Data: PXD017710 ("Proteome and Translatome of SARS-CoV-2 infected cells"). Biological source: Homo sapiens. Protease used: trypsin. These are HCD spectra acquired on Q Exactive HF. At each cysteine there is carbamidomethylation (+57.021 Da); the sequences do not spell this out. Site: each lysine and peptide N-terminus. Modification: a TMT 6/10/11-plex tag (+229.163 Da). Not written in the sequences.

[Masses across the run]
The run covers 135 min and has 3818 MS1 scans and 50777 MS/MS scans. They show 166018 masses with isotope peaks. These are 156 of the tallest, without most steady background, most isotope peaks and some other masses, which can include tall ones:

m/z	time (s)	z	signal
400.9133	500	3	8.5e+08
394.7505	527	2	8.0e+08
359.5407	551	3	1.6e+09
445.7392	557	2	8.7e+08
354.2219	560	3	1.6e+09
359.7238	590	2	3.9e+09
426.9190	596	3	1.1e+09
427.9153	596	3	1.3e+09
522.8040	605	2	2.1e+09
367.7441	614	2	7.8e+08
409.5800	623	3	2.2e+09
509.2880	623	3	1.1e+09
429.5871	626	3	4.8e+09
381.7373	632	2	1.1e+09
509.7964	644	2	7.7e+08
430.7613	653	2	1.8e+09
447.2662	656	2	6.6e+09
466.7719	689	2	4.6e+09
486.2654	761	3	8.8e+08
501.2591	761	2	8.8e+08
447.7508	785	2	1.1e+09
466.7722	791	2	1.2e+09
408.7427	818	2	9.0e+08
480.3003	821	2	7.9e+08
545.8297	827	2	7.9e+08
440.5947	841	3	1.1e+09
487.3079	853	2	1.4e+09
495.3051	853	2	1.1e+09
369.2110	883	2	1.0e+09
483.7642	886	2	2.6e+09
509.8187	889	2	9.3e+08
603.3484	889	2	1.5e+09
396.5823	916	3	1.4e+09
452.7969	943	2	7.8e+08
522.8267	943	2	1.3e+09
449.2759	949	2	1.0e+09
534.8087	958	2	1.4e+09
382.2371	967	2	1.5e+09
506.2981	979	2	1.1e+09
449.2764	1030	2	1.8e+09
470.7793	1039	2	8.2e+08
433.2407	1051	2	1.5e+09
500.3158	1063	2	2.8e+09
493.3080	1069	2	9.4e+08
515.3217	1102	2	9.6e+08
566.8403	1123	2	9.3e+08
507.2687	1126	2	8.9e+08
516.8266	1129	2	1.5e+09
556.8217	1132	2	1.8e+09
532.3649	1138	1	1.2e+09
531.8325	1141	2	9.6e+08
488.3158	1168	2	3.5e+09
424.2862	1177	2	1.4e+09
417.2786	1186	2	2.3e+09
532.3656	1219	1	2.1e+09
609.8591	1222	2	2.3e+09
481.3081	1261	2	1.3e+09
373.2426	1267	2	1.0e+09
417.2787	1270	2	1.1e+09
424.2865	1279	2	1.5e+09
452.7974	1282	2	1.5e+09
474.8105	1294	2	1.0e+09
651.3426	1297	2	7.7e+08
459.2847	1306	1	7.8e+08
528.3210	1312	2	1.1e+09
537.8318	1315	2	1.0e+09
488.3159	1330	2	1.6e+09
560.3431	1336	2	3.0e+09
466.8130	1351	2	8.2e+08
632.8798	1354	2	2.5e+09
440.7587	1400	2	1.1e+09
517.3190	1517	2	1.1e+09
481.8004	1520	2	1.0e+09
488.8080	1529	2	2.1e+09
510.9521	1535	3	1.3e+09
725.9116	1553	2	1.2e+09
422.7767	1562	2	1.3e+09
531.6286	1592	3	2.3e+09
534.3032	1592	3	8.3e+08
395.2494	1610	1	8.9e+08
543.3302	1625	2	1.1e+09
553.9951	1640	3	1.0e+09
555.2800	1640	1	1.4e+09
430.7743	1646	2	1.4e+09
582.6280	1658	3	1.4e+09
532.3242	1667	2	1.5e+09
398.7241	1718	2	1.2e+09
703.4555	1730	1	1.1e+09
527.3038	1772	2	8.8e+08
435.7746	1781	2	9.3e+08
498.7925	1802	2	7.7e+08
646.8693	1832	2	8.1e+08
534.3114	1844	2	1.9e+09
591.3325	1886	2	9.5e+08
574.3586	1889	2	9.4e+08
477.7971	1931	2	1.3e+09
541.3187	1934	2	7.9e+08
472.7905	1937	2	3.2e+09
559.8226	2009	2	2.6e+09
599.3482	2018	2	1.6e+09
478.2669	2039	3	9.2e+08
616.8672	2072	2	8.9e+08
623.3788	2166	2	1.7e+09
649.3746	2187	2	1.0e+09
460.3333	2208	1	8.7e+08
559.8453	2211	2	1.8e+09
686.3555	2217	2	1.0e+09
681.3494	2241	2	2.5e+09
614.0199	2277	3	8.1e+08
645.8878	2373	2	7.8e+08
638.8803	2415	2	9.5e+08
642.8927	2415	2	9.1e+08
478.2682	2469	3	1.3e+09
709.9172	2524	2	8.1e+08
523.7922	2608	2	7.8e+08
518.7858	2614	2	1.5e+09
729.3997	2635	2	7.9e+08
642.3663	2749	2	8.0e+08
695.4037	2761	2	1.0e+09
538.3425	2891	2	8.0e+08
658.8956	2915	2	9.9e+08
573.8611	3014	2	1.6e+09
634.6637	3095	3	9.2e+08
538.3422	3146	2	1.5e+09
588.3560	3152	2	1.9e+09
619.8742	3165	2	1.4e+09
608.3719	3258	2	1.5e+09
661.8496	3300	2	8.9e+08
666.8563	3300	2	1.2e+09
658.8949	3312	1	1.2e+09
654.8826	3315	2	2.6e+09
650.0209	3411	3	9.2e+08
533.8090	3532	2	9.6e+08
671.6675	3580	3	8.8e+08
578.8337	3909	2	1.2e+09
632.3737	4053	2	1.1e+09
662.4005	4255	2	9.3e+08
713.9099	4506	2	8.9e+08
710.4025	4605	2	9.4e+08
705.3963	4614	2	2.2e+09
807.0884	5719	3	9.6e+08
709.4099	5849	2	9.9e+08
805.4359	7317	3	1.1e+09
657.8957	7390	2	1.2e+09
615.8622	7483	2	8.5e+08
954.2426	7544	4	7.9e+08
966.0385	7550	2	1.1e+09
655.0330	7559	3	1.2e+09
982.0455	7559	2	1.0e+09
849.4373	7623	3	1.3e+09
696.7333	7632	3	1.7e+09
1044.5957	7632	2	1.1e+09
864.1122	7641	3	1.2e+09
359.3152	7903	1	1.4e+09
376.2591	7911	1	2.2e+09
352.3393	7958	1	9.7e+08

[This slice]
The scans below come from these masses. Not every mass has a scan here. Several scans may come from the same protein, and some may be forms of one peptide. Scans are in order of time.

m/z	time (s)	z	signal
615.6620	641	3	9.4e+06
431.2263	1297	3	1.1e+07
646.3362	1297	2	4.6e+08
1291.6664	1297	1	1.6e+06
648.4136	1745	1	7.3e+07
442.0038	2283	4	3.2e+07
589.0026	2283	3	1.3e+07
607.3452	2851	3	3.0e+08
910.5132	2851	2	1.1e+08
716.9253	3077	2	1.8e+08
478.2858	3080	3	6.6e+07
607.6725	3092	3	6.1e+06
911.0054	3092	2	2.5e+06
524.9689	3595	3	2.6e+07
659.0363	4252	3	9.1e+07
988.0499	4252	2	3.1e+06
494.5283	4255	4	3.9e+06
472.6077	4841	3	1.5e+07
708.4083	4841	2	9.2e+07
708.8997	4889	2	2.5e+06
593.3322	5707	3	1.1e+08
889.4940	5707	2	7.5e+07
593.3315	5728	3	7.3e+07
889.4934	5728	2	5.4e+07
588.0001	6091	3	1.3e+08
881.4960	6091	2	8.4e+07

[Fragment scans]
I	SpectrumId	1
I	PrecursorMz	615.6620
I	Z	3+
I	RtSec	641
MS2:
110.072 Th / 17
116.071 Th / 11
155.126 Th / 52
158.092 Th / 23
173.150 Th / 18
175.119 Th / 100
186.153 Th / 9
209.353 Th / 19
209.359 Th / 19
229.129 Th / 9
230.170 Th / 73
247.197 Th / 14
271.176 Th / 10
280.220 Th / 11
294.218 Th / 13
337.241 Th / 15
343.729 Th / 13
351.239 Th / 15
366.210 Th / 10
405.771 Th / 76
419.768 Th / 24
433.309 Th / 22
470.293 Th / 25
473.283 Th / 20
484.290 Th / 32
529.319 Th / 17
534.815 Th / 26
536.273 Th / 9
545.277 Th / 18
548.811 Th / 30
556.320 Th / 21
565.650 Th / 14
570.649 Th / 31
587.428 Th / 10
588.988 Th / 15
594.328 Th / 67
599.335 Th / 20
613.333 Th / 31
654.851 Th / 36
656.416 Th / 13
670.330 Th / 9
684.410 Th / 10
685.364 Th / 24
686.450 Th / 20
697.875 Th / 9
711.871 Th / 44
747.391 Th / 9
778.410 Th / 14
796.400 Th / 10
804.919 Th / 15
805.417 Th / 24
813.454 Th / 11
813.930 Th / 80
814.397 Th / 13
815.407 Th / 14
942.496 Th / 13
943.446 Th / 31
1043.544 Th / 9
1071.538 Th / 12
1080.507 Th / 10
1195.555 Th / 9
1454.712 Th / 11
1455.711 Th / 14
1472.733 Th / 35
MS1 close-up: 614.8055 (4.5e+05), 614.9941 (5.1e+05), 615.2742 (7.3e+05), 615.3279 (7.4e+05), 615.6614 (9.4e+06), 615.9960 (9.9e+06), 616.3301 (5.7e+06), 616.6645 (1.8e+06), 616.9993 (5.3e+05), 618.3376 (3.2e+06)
Ranked matches:
* KNHEEEM(+15.99)NALR 99%
From: Keratin, type I cytoskeletal 17 (KRT17, Q04695) (or a close relative), a common contaminant
Peak annotations:
ion	m/z
immonium H	110.072
y1-NH3	158.092
y1	175.119
intact tag	230.170
y2-NH3	271.176
b1(2+)	294.218
b2(2+)	351.239
b3(2+)	419.768
y4	473.283
b4(2+)	484.290
b5(2+)	548.811
y5-CH4SO	556.320
b1	587.428
p-CH4SO(3+)	594.328
b6(2+)	613.333
y6-CH4SO	685.364
y8-CH4SO	943.446
y9-CH4SO	1080.507

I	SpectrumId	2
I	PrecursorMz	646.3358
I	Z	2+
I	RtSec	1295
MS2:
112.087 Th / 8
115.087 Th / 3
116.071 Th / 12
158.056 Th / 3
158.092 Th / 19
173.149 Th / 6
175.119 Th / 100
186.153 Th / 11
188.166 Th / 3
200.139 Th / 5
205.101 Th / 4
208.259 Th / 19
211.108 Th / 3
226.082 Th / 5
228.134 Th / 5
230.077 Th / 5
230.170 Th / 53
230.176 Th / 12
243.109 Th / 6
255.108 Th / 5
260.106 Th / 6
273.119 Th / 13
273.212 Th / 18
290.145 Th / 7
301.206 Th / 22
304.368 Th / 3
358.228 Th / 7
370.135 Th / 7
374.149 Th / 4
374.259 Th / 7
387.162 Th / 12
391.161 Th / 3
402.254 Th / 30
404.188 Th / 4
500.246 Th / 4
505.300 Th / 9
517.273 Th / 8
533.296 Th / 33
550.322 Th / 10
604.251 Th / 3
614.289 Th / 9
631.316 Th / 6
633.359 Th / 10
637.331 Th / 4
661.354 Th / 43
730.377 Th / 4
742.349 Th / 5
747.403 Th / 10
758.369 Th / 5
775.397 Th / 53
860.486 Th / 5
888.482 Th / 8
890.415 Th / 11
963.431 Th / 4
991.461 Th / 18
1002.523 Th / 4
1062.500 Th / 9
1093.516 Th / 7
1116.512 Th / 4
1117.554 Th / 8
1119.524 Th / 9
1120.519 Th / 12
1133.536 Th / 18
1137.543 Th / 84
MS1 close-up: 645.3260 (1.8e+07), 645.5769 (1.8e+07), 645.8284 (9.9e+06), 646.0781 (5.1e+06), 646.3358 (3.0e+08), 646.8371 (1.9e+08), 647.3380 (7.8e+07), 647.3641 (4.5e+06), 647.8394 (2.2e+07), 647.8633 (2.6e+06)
Ranked matches:
* ATMQNLNDR 99%
From: Keratin, type I cytoskeletal 17 (KRT17, Q04695) (or a close relative), a common contaminant
Peak annotations:
ion	m/z
immonium R-NH3	112.087
y1-NH3	158.092
y1	175.119
int NL-CO	200.139
int NL	228.134
int ND	230.077
intact tag	230.170
int QN	243.109
int MQ	260.106
y2-NH3	273.119
a1	273.212
y2	290.145
b1	301.206
int MQN	374.149
a2	374.259
y3-NH3	387.162
b2	402.254
y3	404.188
y4-NH3	500.246
a3	505.300
y4	517.273
b3	533.296
y5-NH3	614.289
y5	631.316
a4	633.359
p-H2O(2+)	637.331
b4	661.354
y6-NH3	742.349
a5	747.403
b5-NH3	758.369
b5	775.397
a6	860.486
b6	888.482
y7	890.415
y8	991.461
b7	1002.523
b8	1117.554

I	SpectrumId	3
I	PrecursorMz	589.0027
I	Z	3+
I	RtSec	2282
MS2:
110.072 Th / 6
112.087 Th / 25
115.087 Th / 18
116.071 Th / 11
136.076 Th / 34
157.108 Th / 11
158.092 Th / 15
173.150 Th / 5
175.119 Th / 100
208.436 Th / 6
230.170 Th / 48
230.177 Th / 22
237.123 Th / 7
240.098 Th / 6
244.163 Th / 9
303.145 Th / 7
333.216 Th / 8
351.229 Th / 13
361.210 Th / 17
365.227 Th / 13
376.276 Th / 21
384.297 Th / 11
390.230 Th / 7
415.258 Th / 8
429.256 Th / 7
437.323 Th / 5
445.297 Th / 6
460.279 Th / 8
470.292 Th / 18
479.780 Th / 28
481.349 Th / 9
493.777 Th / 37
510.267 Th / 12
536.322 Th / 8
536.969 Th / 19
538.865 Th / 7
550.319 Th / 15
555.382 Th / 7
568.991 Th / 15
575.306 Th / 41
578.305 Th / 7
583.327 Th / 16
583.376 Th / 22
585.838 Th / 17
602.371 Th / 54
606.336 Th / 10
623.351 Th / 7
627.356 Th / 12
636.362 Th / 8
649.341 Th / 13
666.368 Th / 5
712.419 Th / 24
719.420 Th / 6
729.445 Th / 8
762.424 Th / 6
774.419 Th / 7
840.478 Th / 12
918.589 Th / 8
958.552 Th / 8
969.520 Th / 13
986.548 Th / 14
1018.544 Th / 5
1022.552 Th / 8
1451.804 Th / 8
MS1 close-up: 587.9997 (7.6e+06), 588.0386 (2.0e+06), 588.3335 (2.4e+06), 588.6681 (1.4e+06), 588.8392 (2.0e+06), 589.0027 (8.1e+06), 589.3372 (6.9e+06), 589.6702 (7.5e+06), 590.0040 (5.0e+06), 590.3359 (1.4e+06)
Ranked matches:
* TRLEQEIATYRR 99%
From: Keratin, type I cytoskeletal 17 (KRT17, Q04695) (or a close relative), a common contaminant
Peak annotations:
ion	m/z
immonium R-NH3	112.087
immonium Y	136.076
y1-H2O	157.108
y1-NH3	158.092
y1	175.119
intact tag	230.170
b2(2+)	244.163
b4(2+)	365.227
y6(2+)	390.230
b5(2+)	429.256
b2-NH3	470.292
b6(2+)	493.777
y8-NH3(2+)	510.267
b7(2+)	550.319
y4-NH3	578.305
p-NH3(3+)	583.327
b3-NH3	583.376
b8(2+)	585.838
b9-H2O(2+)	627.356
b9(2+)	636.362
y5-NH3	649.341
y5	666.368
b4-NH3	712.419
b4	729.445
y6-NH3	762.424
b5-NH3	840.478
a6	958.552
b6-NH3	969.520
b6	986.548
y8-H2O	1018.544

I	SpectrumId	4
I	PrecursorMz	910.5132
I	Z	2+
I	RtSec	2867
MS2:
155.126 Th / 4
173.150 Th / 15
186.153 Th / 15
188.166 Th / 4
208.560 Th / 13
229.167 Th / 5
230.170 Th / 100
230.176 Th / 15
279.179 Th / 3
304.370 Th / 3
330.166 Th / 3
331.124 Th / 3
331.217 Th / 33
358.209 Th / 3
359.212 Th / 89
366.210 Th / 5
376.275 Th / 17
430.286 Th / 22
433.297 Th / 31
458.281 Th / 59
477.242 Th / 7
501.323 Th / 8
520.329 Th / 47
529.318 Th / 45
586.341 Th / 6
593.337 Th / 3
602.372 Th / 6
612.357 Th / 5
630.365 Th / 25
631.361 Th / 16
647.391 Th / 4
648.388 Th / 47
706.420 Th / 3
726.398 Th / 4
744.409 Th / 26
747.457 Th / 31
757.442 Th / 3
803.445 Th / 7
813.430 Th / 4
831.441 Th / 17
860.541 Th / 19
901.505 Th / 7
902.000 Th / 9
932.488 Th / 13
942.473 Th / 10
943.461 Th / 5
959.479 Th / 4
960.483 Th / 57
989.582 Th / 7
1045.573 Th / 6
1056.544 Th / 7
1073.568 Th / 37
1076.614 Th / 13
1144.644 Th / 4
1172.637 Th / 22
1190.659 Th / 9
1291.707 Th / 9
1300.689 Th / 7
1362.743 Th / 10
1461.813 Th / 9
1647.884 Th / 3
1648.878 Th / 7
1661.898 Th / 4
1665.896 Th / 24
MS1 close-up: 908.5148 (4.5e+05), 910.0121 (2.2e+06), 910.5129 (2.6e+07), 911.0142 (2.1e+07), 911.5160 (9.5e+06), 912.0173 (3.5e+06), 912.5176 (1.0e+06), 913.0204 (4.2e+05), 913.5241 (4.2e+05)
Ranked matches:
* EVATNSELVQSGK 99%
From: Keratin, type I cytoskeletal 17 (KRT17, Q04695) (or a close relative), a common contaminant
Peak annotations:
ion	m/z
intact tag	230.170
int SEL	330.166
int NSE	331.124
a1	331.217
b1	359.212
y1	376.275
a2	430.286
y2	433.297
b2	458.281
a3	501.323
y3	520.329
b3	529.318
a4	602.372
b4-H2O	612.357
b4	630.365
y4-NH3	631.361
y4	648.388
b5-H2O	726.398
b5	744.409
y5	747.457
a6	803.445
b6-H2O	813.430
b6	831.441
y6	860.541
p-H2O(2+)	901.505
p-NH3(2+)	902.000
a7	932.488
b7-H2O	942.473
b7-NH3	943.461
b7	960.483
y7	989.582
a8	1045.573
b8-NH3	1056.544
b8	1073.568
y8	1076.614
a9	1144.644
b9	1172.637
y9	1190.659
y10	1291.707
b10	1300.689
y11	1362.743
y12	1461.813

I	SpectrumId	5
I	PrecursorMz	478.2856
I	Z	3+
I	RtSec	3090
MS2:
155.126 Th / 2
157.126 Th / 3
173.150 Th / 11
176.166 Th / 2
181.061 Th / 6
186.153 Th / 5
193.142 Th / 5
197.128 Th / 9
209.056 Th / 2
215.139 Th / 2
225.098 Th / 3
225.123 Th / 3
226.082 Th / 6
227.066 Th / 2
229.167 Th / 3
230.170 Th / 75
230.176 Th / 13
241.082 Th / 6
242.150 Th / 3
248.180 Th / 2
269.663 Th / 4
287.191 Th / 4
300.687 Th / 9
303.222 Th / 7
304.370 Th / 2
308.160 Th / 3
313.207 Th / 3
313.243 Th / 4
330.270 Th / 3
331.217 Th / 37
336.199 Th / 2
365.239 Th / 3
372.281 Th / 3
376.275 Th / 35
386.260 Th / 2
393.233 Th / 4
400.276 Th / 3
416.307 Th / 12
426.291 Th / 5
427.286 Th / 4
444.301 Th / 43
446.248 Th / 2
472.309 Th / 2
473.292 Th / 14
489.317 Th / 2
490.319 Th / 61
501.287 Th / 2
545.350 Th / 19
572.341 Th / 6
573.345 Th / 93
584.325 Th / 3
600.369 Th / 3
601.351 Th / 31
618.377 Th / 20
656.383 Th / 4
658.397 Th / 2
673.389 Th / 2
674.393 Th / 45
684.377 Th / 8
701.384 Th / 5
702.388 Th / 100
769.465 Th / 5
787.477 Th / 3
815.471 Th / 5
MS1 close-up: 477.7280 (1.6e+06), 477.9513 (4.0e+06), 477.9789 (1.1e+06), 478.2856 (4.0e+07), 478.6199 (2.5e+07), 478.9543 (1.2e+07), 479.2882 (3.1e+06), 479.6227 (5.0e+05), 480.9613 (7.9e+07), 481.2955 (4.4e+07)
Ranked matches:
* TIEELQNK 99%
From: Keratin, type I cytoskeletal 17 (KRT17, Q04695) (or a close relative), a common contaminant
Peak annotations:
ion	m/z
intact tag	230.170
int LQ	242.150
a1	303.222
b1	331.217
y1	376.275
a2	416.307
b2-H2O	426.291
b2	444.301
y2-H2O	472.309
y2-NH3	473.292
y2	490.319
a3	545.350
b3	573.345
y3-H2O	600.369
y3-NH3	601.351
y3	618.377
a4	674.393
b4-H2O	684.377
b4	702.388
a5	787.477
b5	815.471

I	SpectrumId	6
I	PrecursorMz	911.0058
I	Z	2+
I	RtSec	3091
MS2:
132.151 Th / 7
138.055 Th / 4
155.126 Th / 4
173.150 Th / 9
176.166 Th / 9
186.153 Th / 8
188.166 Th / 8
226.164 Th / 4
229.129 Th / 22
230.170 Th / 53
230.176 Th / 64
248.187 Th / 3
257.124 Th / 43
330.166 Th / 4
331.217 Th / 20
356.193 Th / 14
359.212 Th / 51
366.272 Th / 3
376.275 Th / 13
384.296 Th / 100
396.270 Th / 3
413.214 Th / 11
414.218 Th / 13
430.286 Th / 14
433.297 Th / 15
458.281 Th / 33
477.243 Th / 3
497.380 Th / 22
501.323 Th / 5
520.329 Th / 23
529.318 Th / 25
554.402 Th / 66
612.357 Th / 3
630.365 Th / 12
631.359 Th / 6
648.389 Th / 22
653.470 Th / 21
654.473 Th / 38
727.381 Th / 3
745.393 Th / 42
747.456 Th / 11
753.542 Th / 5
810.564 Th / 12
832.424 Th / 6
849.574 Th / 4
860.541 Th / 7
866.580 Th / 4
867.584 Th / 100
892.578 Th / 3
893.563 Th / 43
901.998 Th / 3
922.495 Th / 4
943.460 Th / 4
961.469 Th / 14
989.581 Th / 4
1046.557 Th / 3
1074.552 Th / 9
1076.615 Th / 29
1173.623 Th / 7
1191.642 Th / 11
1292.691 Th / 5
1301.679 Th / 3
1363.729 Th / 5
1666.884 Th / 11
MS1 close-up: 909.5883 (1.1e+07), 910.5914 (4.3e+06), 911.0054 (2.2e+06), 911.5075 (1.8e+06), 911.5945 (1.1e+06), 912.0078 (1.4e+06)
Relative to scan 4, the neutral mass is about 0.99 Da heavier. The peaks in common include scan 4's y1, y2, y3, y4, y5, y6, y7 and y8. Moved by the same mass: scan 4's b5 to 745.393, b6 to 832.424, b7 to 961.469, b8 to 1074.552, b9 to 1173.623.
Ranked matches:
* EVATN(+0.98)SELVQSGK 99%
From: Keratin, type I cytoskeletal 17 (KRT17, Q04695) (or a close relative), a common contaminant
Peak annotations:
ion	m/z
intact tag	230.170
int SEL	330.166
a1	331.217
b1	359.212
y1	376.275
a2	430.286
y2	433.297
b2	458.281
a3	501.323
y3	520.329
b3	529.318
b4-H2O	612.357
b4	630.365
y4-NH3	631.359
y4	648.389
b5-H2O	727.381
b5	745.393
y5	747.456
b6	832.424
y6	860.541
p-H2O(2+)	901.998
b7-H2O	943.460
b7	961.469
y7	989.581
a8	1046.557
b8	1074.552
y8	1076.615
b9	1173.623
y9	1191.642
y10	1292.691
b10	1301.679
y11	1363.729

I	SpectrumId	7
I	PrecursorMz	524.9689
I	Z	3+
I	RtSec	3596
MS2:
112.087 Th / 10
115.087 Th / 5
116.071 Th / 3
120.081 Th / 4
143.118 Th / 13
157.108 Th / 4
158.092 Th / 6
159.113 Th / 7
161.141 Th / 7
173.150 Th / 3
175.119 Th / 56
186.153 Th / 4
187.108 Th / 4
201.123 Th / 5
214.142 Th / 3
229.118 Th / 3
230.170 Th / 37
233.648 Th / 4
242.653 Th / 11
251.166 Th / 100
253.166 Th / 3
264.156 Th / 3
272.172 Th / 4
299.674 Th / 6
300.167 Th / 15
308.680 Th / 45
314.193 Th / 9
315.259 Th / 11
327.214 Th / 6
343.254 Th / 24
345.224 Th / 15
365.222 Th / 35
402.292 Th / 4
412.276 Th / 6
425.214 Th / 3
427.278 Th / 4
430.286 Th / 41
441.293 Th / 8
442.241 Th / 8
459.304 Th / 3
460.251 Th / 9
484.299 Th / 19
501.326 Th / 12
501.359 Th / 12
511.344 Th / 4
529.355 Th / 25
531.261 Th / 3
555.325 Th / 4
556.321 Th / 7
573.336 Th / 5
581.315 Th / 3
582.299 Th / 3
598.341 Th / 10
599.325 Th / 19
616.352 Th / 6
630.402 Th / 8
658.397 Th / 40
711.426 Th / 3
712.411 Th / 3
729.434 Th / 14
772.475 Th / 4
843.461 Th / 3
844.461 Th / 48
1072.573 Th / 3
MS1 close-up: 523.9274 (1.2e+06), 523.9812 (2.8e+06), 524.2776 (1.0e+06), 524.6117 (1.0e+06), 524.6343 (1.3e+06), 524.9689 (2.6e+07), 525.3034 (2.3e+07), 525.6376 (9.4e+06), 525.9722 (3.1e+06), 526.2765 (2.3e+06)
Ranked matches:
* LSVEADIN(+0.98)GLRR 99%
From: Keratin, type I cytoskeletal 17 (KRT17, Q04695) (or a close relative), a common contaminant
Peak annotations:
ion	m/z
immonium R-NH3	112.087
y1-H2O	157.108
y1-NH3	158.092
int SV-CO	159.113
y1	175.119
int SV	187.108
int VE-CO	201.123
y3-NH3(2+)	214.142
int VE	229.118
intact tag	230.170
y4-NH3(2+)	242.653
y4(2+)	251.166
y5-NH3(2+)	300.167
y5(2+)	308.680
y2-NH3	314.193
a1	315.259
int GLR	327.214
b1	343.254
y6(2+)	365.222
a2	402.292
b2-H2O	412.276
y3-NH3	427.278
b2	430.286
int N(+0.98)GLR	442.241
y4-NH3	484.299
y4	501.326
a3	501.359
b3-H2O	511.344
b3	529.355
y5-NH3	599.325
y5	616.352
a4	630.402
b4	658.397
b5-H2O	711.426
y6-NH3	712.411
b5	729.434
b6	844.461
b8	1072.573

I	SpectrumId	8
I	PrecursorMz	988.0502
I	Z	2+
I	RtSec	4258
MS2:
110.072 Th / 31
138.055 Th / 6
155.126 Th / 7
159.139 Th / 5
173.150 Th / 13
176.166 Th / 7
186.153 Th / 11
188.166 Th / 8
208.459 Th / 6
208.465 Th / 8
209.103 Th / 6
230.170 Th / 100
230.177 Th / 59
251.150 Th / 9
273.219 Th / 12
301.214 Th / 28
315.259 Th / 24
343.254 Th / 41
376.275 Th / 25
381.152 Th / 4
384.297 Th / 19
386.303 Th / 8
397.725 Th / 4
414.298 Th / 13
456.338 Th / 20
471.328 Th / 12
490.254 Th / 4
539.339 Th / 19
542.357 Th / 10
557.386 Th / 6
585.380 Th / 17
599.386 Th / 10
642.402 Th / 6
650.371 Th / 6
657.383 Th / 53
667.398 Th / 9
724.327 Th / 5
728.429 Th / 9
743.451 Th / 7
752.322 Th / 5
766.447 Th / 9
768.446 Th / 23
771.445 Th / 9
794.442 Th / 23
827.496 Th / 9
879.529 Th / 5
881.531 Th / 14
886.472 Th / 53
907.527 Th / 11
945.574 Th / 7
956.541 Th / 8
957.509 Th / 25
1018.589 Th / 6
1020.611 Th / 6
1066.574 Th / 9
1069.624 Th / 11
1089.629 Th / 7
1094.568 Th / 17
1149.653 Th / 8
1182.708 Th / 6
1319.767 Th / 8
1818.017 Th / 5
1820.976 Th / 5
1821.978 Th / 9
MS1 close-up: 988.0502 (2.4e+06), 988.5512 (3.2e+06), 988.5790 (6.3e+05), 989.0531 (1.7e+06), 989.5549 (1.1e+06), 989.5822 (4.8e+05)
Ranked matches:
* LLEGEDAHLTQYK 99%
From: Keratin, type I cytoskeletal 17 (KRT17, Q04695) (or a close relative), a common contaminant
Peak annotations:
ion	m/z
immonium H	110.072
intact tag	230.170
a1	315.259
b1	343.254
y1	376.275
b2	456.338
y2	539.339
a3	557.386
b3	585.380
b4	642.402
y3-NH3	650.371
y3	667.398
a5	743.451
y4	768.446
b5	771.445
y5	881.531
b6	886.472
b7	957.509
y6	1018.589
a8	1066.574
y7	1089.629
b8	1094.568

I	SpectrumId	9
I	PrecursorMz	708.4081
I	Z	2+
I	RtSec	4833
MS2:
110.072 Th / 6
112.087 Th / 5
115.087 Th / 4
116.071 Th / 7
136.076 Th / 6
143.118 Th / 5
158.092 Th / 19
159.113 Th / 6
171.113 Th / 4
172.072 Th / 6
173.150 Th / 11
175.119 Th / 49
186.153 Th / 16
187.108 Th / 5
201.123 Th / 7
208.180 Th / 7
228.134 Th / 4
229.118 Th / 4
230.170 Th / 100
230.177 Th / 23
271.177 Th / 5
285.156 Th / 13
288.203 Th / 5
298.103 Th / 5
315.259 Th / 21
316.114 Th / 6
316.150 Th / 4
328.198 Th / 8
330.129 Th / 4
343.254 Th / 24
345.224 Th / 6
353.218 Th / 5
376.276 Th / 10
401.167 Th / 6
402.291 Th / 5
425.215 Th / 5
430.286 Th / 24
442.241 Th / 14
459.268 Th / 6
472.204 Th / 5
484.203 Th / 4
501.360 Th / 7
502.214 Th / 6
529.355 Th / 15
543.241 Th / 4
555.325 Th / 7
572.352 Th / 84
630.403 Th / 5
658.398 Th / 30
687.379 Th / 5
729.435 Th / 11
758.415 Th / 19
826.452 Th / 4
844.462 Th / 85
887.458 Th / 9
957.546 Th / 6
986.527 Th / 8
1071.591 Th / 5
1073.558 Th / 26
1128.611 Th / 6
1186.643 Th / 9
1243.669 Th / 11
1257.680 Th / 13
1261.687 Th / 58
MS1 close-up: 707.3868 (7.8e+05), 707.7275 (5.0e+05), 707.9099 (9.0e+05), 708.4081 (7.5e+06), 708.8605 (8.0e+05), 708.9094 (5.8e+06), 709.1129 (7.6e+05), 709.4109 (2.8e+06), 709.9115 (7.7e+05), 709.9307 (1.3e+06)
Relative to scan 7, the neutral mass is about 157.08 Da lighter. The peaks in common include scan 7's b1, b2, b3, b4, b5, b6 and y1. Moved by the same mass: scan 7's y5 to 459.268 (y4 here).
Ranked matches:
* LSVEADINGLR 99%
From: Keratin, type I cytoskeletal 17 (KRT17, Q04695) (or a close relative), a common contaminant
Peak annotations:
ion	m/z
immonium R-NH3	112.087
int GL-CO	143.118
y1-NH3	158.092
int SV-CO	159.113
int GL	171.113
int NG	172.072
y1	175.119
int SV	187.108
int VE-CO	201.123
int IN	228.134
int VE	229.118
intact tag	230.170
y2-NH3	271.177
int ING	285.156
y2	288.203
int EAD-H2O	298.103
a1	315.259
int EAD	316.114
int SVE	316.150
y3-NH3	328.198
b1	343.254
y3	345.224
a2	402.291
b2	430.286
y4-NH3	442.241
y4	459.268
a3	501.360
b3	529.355
y5-NH3	555.325
y5	572.352
a4	630.403
b4	658.398
y6	687.379
b5	729.435
y7	758.415
b6-H2O	826.452
b6	844.462
y8	887.458
b7	957.546
y9	986.527
b8	1071.591
y10	1073.558
b9	1128.611

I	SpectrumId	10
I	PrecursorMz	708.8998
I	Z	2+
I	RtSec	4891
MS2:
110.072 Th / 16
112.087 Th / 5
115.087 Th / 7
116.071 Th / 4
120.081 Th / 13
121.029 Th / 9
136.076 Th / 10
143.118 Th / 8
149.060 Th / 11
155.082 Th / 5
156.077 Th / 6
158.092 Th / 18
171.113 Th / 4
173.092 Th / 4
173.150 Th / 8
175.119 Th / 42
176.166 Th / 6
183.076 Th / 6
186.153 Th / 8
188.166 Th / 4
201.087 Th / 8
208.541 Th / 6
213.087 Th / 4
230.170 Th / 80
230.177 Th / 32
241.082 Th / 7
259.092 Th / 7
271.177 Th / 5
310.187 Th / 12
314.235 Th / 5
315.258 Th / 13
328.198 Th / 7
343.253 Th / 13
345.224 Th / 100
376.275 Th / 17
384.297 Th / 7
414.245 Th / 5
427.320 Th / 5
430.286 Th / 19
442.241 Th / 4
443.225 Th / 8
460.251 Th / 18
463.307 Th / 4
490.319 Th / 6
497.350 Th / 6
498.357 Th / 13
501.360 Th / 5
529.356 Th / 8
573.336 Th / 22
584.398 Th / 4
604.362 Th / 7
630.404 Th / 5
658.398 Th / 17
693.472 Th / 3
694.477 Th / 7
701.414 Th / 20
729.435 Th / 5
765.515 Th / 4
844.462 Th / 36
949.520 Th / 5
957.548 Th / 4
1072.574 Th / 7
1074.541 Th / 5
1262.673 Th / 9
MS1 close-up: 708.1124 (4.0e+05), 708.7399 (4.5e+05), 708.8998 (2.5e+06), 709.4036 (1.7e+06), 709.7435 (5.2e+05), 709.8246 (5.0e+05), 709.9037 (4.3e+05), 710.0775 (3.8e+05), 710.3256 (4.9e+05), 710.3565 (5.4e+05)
Compared with scan 9, this peptide measures about 0.98 Da heavier. Shared peaks include that scan's b2, b3, b4, b5, b6, b7, y1 and y3. Shifted by that mass: that scan's b8 to 1072.574, y4 to 460.251, y5 to 573.336, y10 to 1074.541.
Ranked matches:
* LSVEADIN(+0.98)GLR 99%
From: Keratin, type I cytoskeletal 17 (KRT17, Q04695) (or a close relative), a common contaminant
Peak annotations:
ion	m/z
immonium R-NH3	112.087
int GL-CO	143.118
y1-NH3	158.092
int GL	171.113
int EA-CO	173.092
y1	175.119
int EA-H2O	183.076
int EA	201.087
intact tag	230.170
y2-NH3	271.177
a1	315.258
y3-NH3	328.198
b1	343.253
y3	345.224
b2	430.286
y4-H2O	442.241
y4-NH3	443.225
y4	460.251
a3	501.360
b3	529.356
y5	573.336
a4	630.404
b4	658.398
b5	729.435
b6	844.462
b7	957.548
b8	1072.574
y10	1074.541

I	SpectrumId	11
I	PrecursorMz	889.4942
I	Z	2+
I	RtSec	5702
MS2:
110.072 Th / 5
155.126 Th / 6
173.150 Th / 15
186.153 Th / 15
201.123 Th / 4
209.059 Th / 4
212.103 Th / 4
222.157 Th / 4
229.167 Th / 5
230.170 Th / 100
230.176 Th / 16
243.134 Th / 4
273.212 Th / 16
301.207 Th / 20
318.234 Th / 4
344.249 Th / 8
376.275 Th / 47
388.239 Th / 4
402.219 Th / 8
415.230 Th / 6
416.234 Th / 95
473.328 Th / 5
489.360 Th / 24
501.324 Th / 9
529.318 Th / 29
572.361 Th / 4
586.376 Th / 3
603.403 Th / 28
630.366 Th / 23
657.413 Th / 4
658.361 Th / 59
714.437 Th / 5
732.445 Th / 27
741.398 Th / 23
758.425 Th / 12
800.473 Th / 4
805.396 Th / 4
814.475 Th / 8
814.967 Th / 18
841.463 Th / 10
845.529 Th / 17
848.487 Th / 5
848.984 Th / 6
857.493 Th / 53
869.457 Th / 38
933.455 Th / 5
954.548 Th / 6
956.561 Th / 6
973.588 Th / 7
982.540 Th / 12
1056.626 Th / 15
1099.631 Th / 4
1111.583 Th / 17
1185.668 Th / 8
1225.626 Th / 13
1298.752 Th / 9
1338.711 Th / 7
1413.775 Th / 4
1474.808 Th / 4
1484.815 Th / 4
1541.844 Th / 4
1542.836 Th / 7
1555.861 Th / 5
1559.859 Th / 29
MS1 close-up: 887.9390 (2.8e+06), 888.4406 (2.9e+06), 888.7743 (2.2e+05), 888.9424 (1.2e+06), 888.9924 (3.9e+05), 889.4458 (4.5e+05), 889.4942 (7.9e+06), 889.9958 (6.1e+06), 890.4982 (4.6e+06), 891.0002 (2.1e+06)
Ranked matches:
* ADLEM(+15.99)QIENLK 99%
From: Keratin, type I cytoskeletal 17 (KRT17, Q04695) (or a close relative), a common contaminant
Peak annotations:
ion	m/z
intact tag	230.170
int LE	243.134
a1	273.212
b1	301.207
y1	376.275
a2	388.239
b2	416.234
y2	489.360
a3	501.324
b3	529.318
y3-NH3	586.376
y3	603.403
a4	630.366
b4	658.361
y4-H2O	714.437
y4	732.445
b5-CH4SO	741.398
b5	805.396
y5	845.529
p-CH4SO(2+)	857.493
b6-CH4SO	869.457
b6	933.455
y6-NH3	956.561
y6	973.588
b7-CH4SO	982.540
y7-CH4SO	1056.626
b8-CH4SO	1111.583
y8-CH4SO	1185.668
b9-CH4SO	1225.626
y9-CH4SO	1298.752
b10-CH4SO	1338.711
y10-CH4SO	1413.775

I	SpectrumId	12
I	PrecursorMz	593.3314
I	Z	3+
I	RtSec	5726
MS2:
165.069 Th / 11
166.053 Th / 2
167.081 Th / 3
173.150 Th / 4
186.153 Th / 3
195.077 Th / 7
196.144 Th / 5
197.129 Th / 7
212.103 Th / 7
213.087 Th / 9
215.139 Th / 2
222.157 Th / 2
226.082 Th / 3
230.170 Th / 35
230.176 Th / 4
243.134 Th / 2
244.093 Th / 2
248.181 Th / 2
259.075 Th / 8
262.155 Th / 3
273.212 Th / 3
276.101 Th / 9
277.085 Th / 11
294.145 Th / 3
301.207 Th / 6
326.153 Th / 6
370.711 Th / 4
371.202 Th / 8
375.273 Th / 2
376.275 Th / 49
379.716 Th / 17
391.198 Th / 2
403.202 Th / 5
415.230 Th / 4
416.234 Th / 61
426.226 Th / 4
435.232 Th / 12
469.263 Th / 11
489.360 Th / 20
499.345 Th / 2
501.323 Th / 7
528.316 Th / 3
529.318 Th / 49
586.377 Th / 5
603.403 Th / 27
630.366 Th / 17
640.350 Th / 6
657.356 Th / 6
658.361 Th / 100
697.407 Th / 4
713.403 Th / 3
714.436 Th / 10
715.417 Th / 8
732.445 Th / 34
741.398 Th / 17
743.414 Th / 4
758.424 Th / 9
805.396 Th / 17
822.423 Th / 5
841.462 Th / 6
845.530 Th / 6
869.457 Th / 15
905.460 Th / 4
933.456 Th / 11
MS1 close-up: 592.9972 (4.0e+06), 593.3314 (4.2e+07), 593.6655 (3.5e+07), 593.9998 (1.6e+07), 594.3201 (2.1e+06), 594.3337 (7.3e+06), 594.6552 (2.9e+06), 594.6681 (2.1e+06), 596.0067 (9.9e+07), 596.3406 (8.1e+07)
The same neutral mass as scan 11, in a different charge state and at about the same time. The peaks in common include scan 11's b4, b5, b6, y1, y2, y3, y4 and y5.
Ranked matches:
* ADLEM(+15.99)QIENLK 99%
From: Keratin, type I cytoskeletal 17 (KRT17, Q04695) (or a close relative), a common contaminant
Peak annotations:
ion	m/z
int LE-CO	215.139
int EN-H2O	226.082
intact tag	230.170
int LE	243.134
int EN	244.093
int EM(+15.99)-H2O	259.075
a1	273.212
int M(+15.99)Q	276.101
int EM(+15.99)	277.085
b1	301.207
y1	376.275
b2	416.234
y2	489.360
a3	501.323
b3	529.318
y3-NH3	586.377
y3	603.403
a4	630.366
b4-H2O	640.350
b4	658.361
y4-H2O	714.436
y4-NH3	715.417
y4	732.445
b5-CH4SO	741.398
b5	805.396
y5	845.530
b6-CH4SO	869.457
a6	905.460
b6	933.456

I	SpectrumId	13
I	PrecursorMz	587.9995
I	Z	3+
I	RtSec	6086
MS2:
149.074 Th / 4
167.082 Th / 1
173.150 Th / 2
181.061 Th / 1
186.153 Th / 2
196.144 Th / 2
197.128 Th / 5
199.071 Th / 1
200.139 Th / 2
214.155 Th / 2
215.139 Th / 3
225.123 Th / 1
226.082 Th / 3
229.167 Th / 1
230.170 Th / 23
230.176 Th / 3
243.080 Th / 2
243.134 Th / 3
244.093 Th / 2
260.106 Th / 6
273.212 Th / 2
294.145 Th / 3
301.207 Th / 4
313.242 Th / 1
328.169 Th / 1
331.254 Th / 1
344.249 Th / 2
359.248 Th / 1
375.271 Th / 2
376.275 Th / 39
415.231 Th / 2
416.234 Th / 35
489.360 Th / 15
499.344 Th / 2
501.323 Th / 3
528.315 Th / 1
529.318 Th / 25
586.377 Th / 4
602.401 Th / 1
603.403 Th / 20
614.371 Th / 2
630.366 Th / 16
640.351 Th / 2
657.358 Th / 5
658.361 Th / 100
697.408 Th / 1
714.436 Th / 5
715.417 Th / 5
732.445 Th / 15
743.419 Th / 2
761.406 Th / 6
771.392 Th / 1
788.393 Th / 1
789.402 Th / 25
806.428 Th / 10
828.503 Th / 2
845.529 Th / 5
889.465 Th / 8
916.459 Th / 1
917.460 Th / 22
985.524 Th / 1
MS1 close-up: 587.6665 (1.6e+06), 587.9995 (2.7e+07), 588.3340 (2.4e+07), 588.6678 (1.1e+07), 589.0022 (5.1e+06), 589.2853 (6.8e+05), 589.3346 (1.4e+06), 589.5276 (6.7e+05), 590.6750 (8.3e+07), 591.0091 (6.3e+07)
Against scan 12, the neutral mass is about 16.00 Da lighter. Recurring here: scan 12's b2, b3, b4, y1, y2, y3, y4 and y5. Shifted by that mass: scan 12's b5 to 789.402, b6 to 917.460.
Ranked matches:
* ADLEMQIENLK 99%
From: Keratin, type I cytoskeletal 17 (KRT17, Q04695) (or a close relative), a common contaminant
Peak annotations:
ion	m/z
int LE-CO	215.139
int LE-H2O	225.123
int EN-H2O	226.082
intact tag	230.170
int LE	243.134
int EN	244.093
int MQ	260.106
a1	273.212
b1	301.207
y1-NH3	359.248
y1	376.275
b2	416.234
y2	489.360
a3	501.323
b3	529.318
y3-NH3	586.377
y3	603.403
a4	630.366
b4-H2O	640.351
b4	658.361
y4-H2O	714.436
y4-NH3	715.417
y4	732.445
a5	761.406
b5-H2O	771.392
b5	789.402
y5-NH3	828.503
y5	845.529
a6	889.465
b6	917.460

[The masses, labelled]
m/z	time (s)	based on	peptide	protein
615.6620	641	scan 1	KNHEEEM(+15.99)NALR	KRT17 (or a close relative), a contaminant
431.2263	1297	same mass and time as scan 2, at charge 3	ATMQNLNDR	KRT17 (or a close relative), a contaminant
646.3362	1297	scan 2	ATMQNLNDR	KRT17 (or a close relative), a contaminant
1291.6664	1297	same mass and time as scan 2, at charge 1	ATMQNLNDR	KRT17 (or a close relative), a contaminant
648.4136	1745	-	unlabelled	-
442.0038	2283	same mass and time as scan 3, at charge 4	TRLEQEIATYRR	KRT17 (or a close relative), a contaminant
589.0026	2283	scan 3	TRLEQEIATYRR	KRT17 (or a close relative), a contaminant
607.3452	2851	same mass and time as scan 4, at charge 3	EVATNSELVQSGK	KRT17 (or a close relative), a contaminant
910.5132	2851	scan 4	EVATNSELVQSGK	KRT17 (or a close relative), a contaminant
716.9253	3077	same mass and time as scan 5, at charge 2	TIEELQNK	KRT17 (or a close relative), a contaminant
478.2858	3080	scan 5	TIEELQNK	KRT17 (or a close relative), a contaminant
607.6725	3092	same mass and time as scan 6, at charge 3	EVATN(+0.98)SELVQSGK	KRT17 (or a close relative), a contaminant
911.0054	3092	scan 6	EVATN(+0.98)SELVQSGK	KRT17 (or a close relative), a contaminant
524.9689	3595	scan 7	LSVEADIN(+0.98)GLRR	KRT17 (or a close relative), a contaminant
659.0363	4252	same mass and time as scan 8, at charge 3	LLEGEDAHLTQYK	KRT17 (or a close relative), a contaminant
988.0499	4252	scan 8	LLEGEDAHLTQYK	KRT17 (or a close relative), a contaminant
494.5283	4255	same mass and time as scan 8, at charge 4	LLEGEDAHLTQYK	KRT17 (or a close relative), a contaminant
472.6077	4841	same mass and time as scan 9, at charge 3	LSVEADINGLR	KRT17 (or a close relative), a contaminant
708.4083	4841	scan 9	LSVEADINGLR	KRT17 (or a close relative), a contaminant
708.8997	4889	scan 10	LSVEADIN(+0.98)GLR	KRT17 (or a close relative), a contaminant
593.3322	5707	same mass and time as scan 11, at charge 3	ADLEM(+15.99)QIENLK	KRT17 (or a close relative), a contaminant
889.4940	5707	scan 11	ADLEM(+15.99)QIENLK	KRT17 (or a close relative), a contaminant
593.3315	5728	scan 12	ADLEM(+15.99)QIENLK	KRT17 (or a close relative), a contaminant
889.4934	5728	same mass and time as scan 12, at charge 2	ADLEM(+15.99)QIENLK	KRT17 (or a close relative), a contaminant
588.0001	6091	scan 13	ADLEMQIENLK	KRT17 (or a close relative), a contaminant
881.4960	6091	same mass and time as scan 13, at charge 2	ADLEMQIENLK	KRT17 (or a close relative), a contaminant

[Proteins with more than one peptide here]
- Scans 1, 2, 3, 4, 5, 6, 7, 8, 9, 10, 11, 12 and 13: 9 peptides of Keratin, type I cytoskeletal 17 (KRT17, Q04695), a common contaminant. These scans cover residues 86-94, 137-144, 181-192, 202-212, 220-230, 285-297 and 375-399 of its 432 residues. 4 of the peptides could also come from a close relative.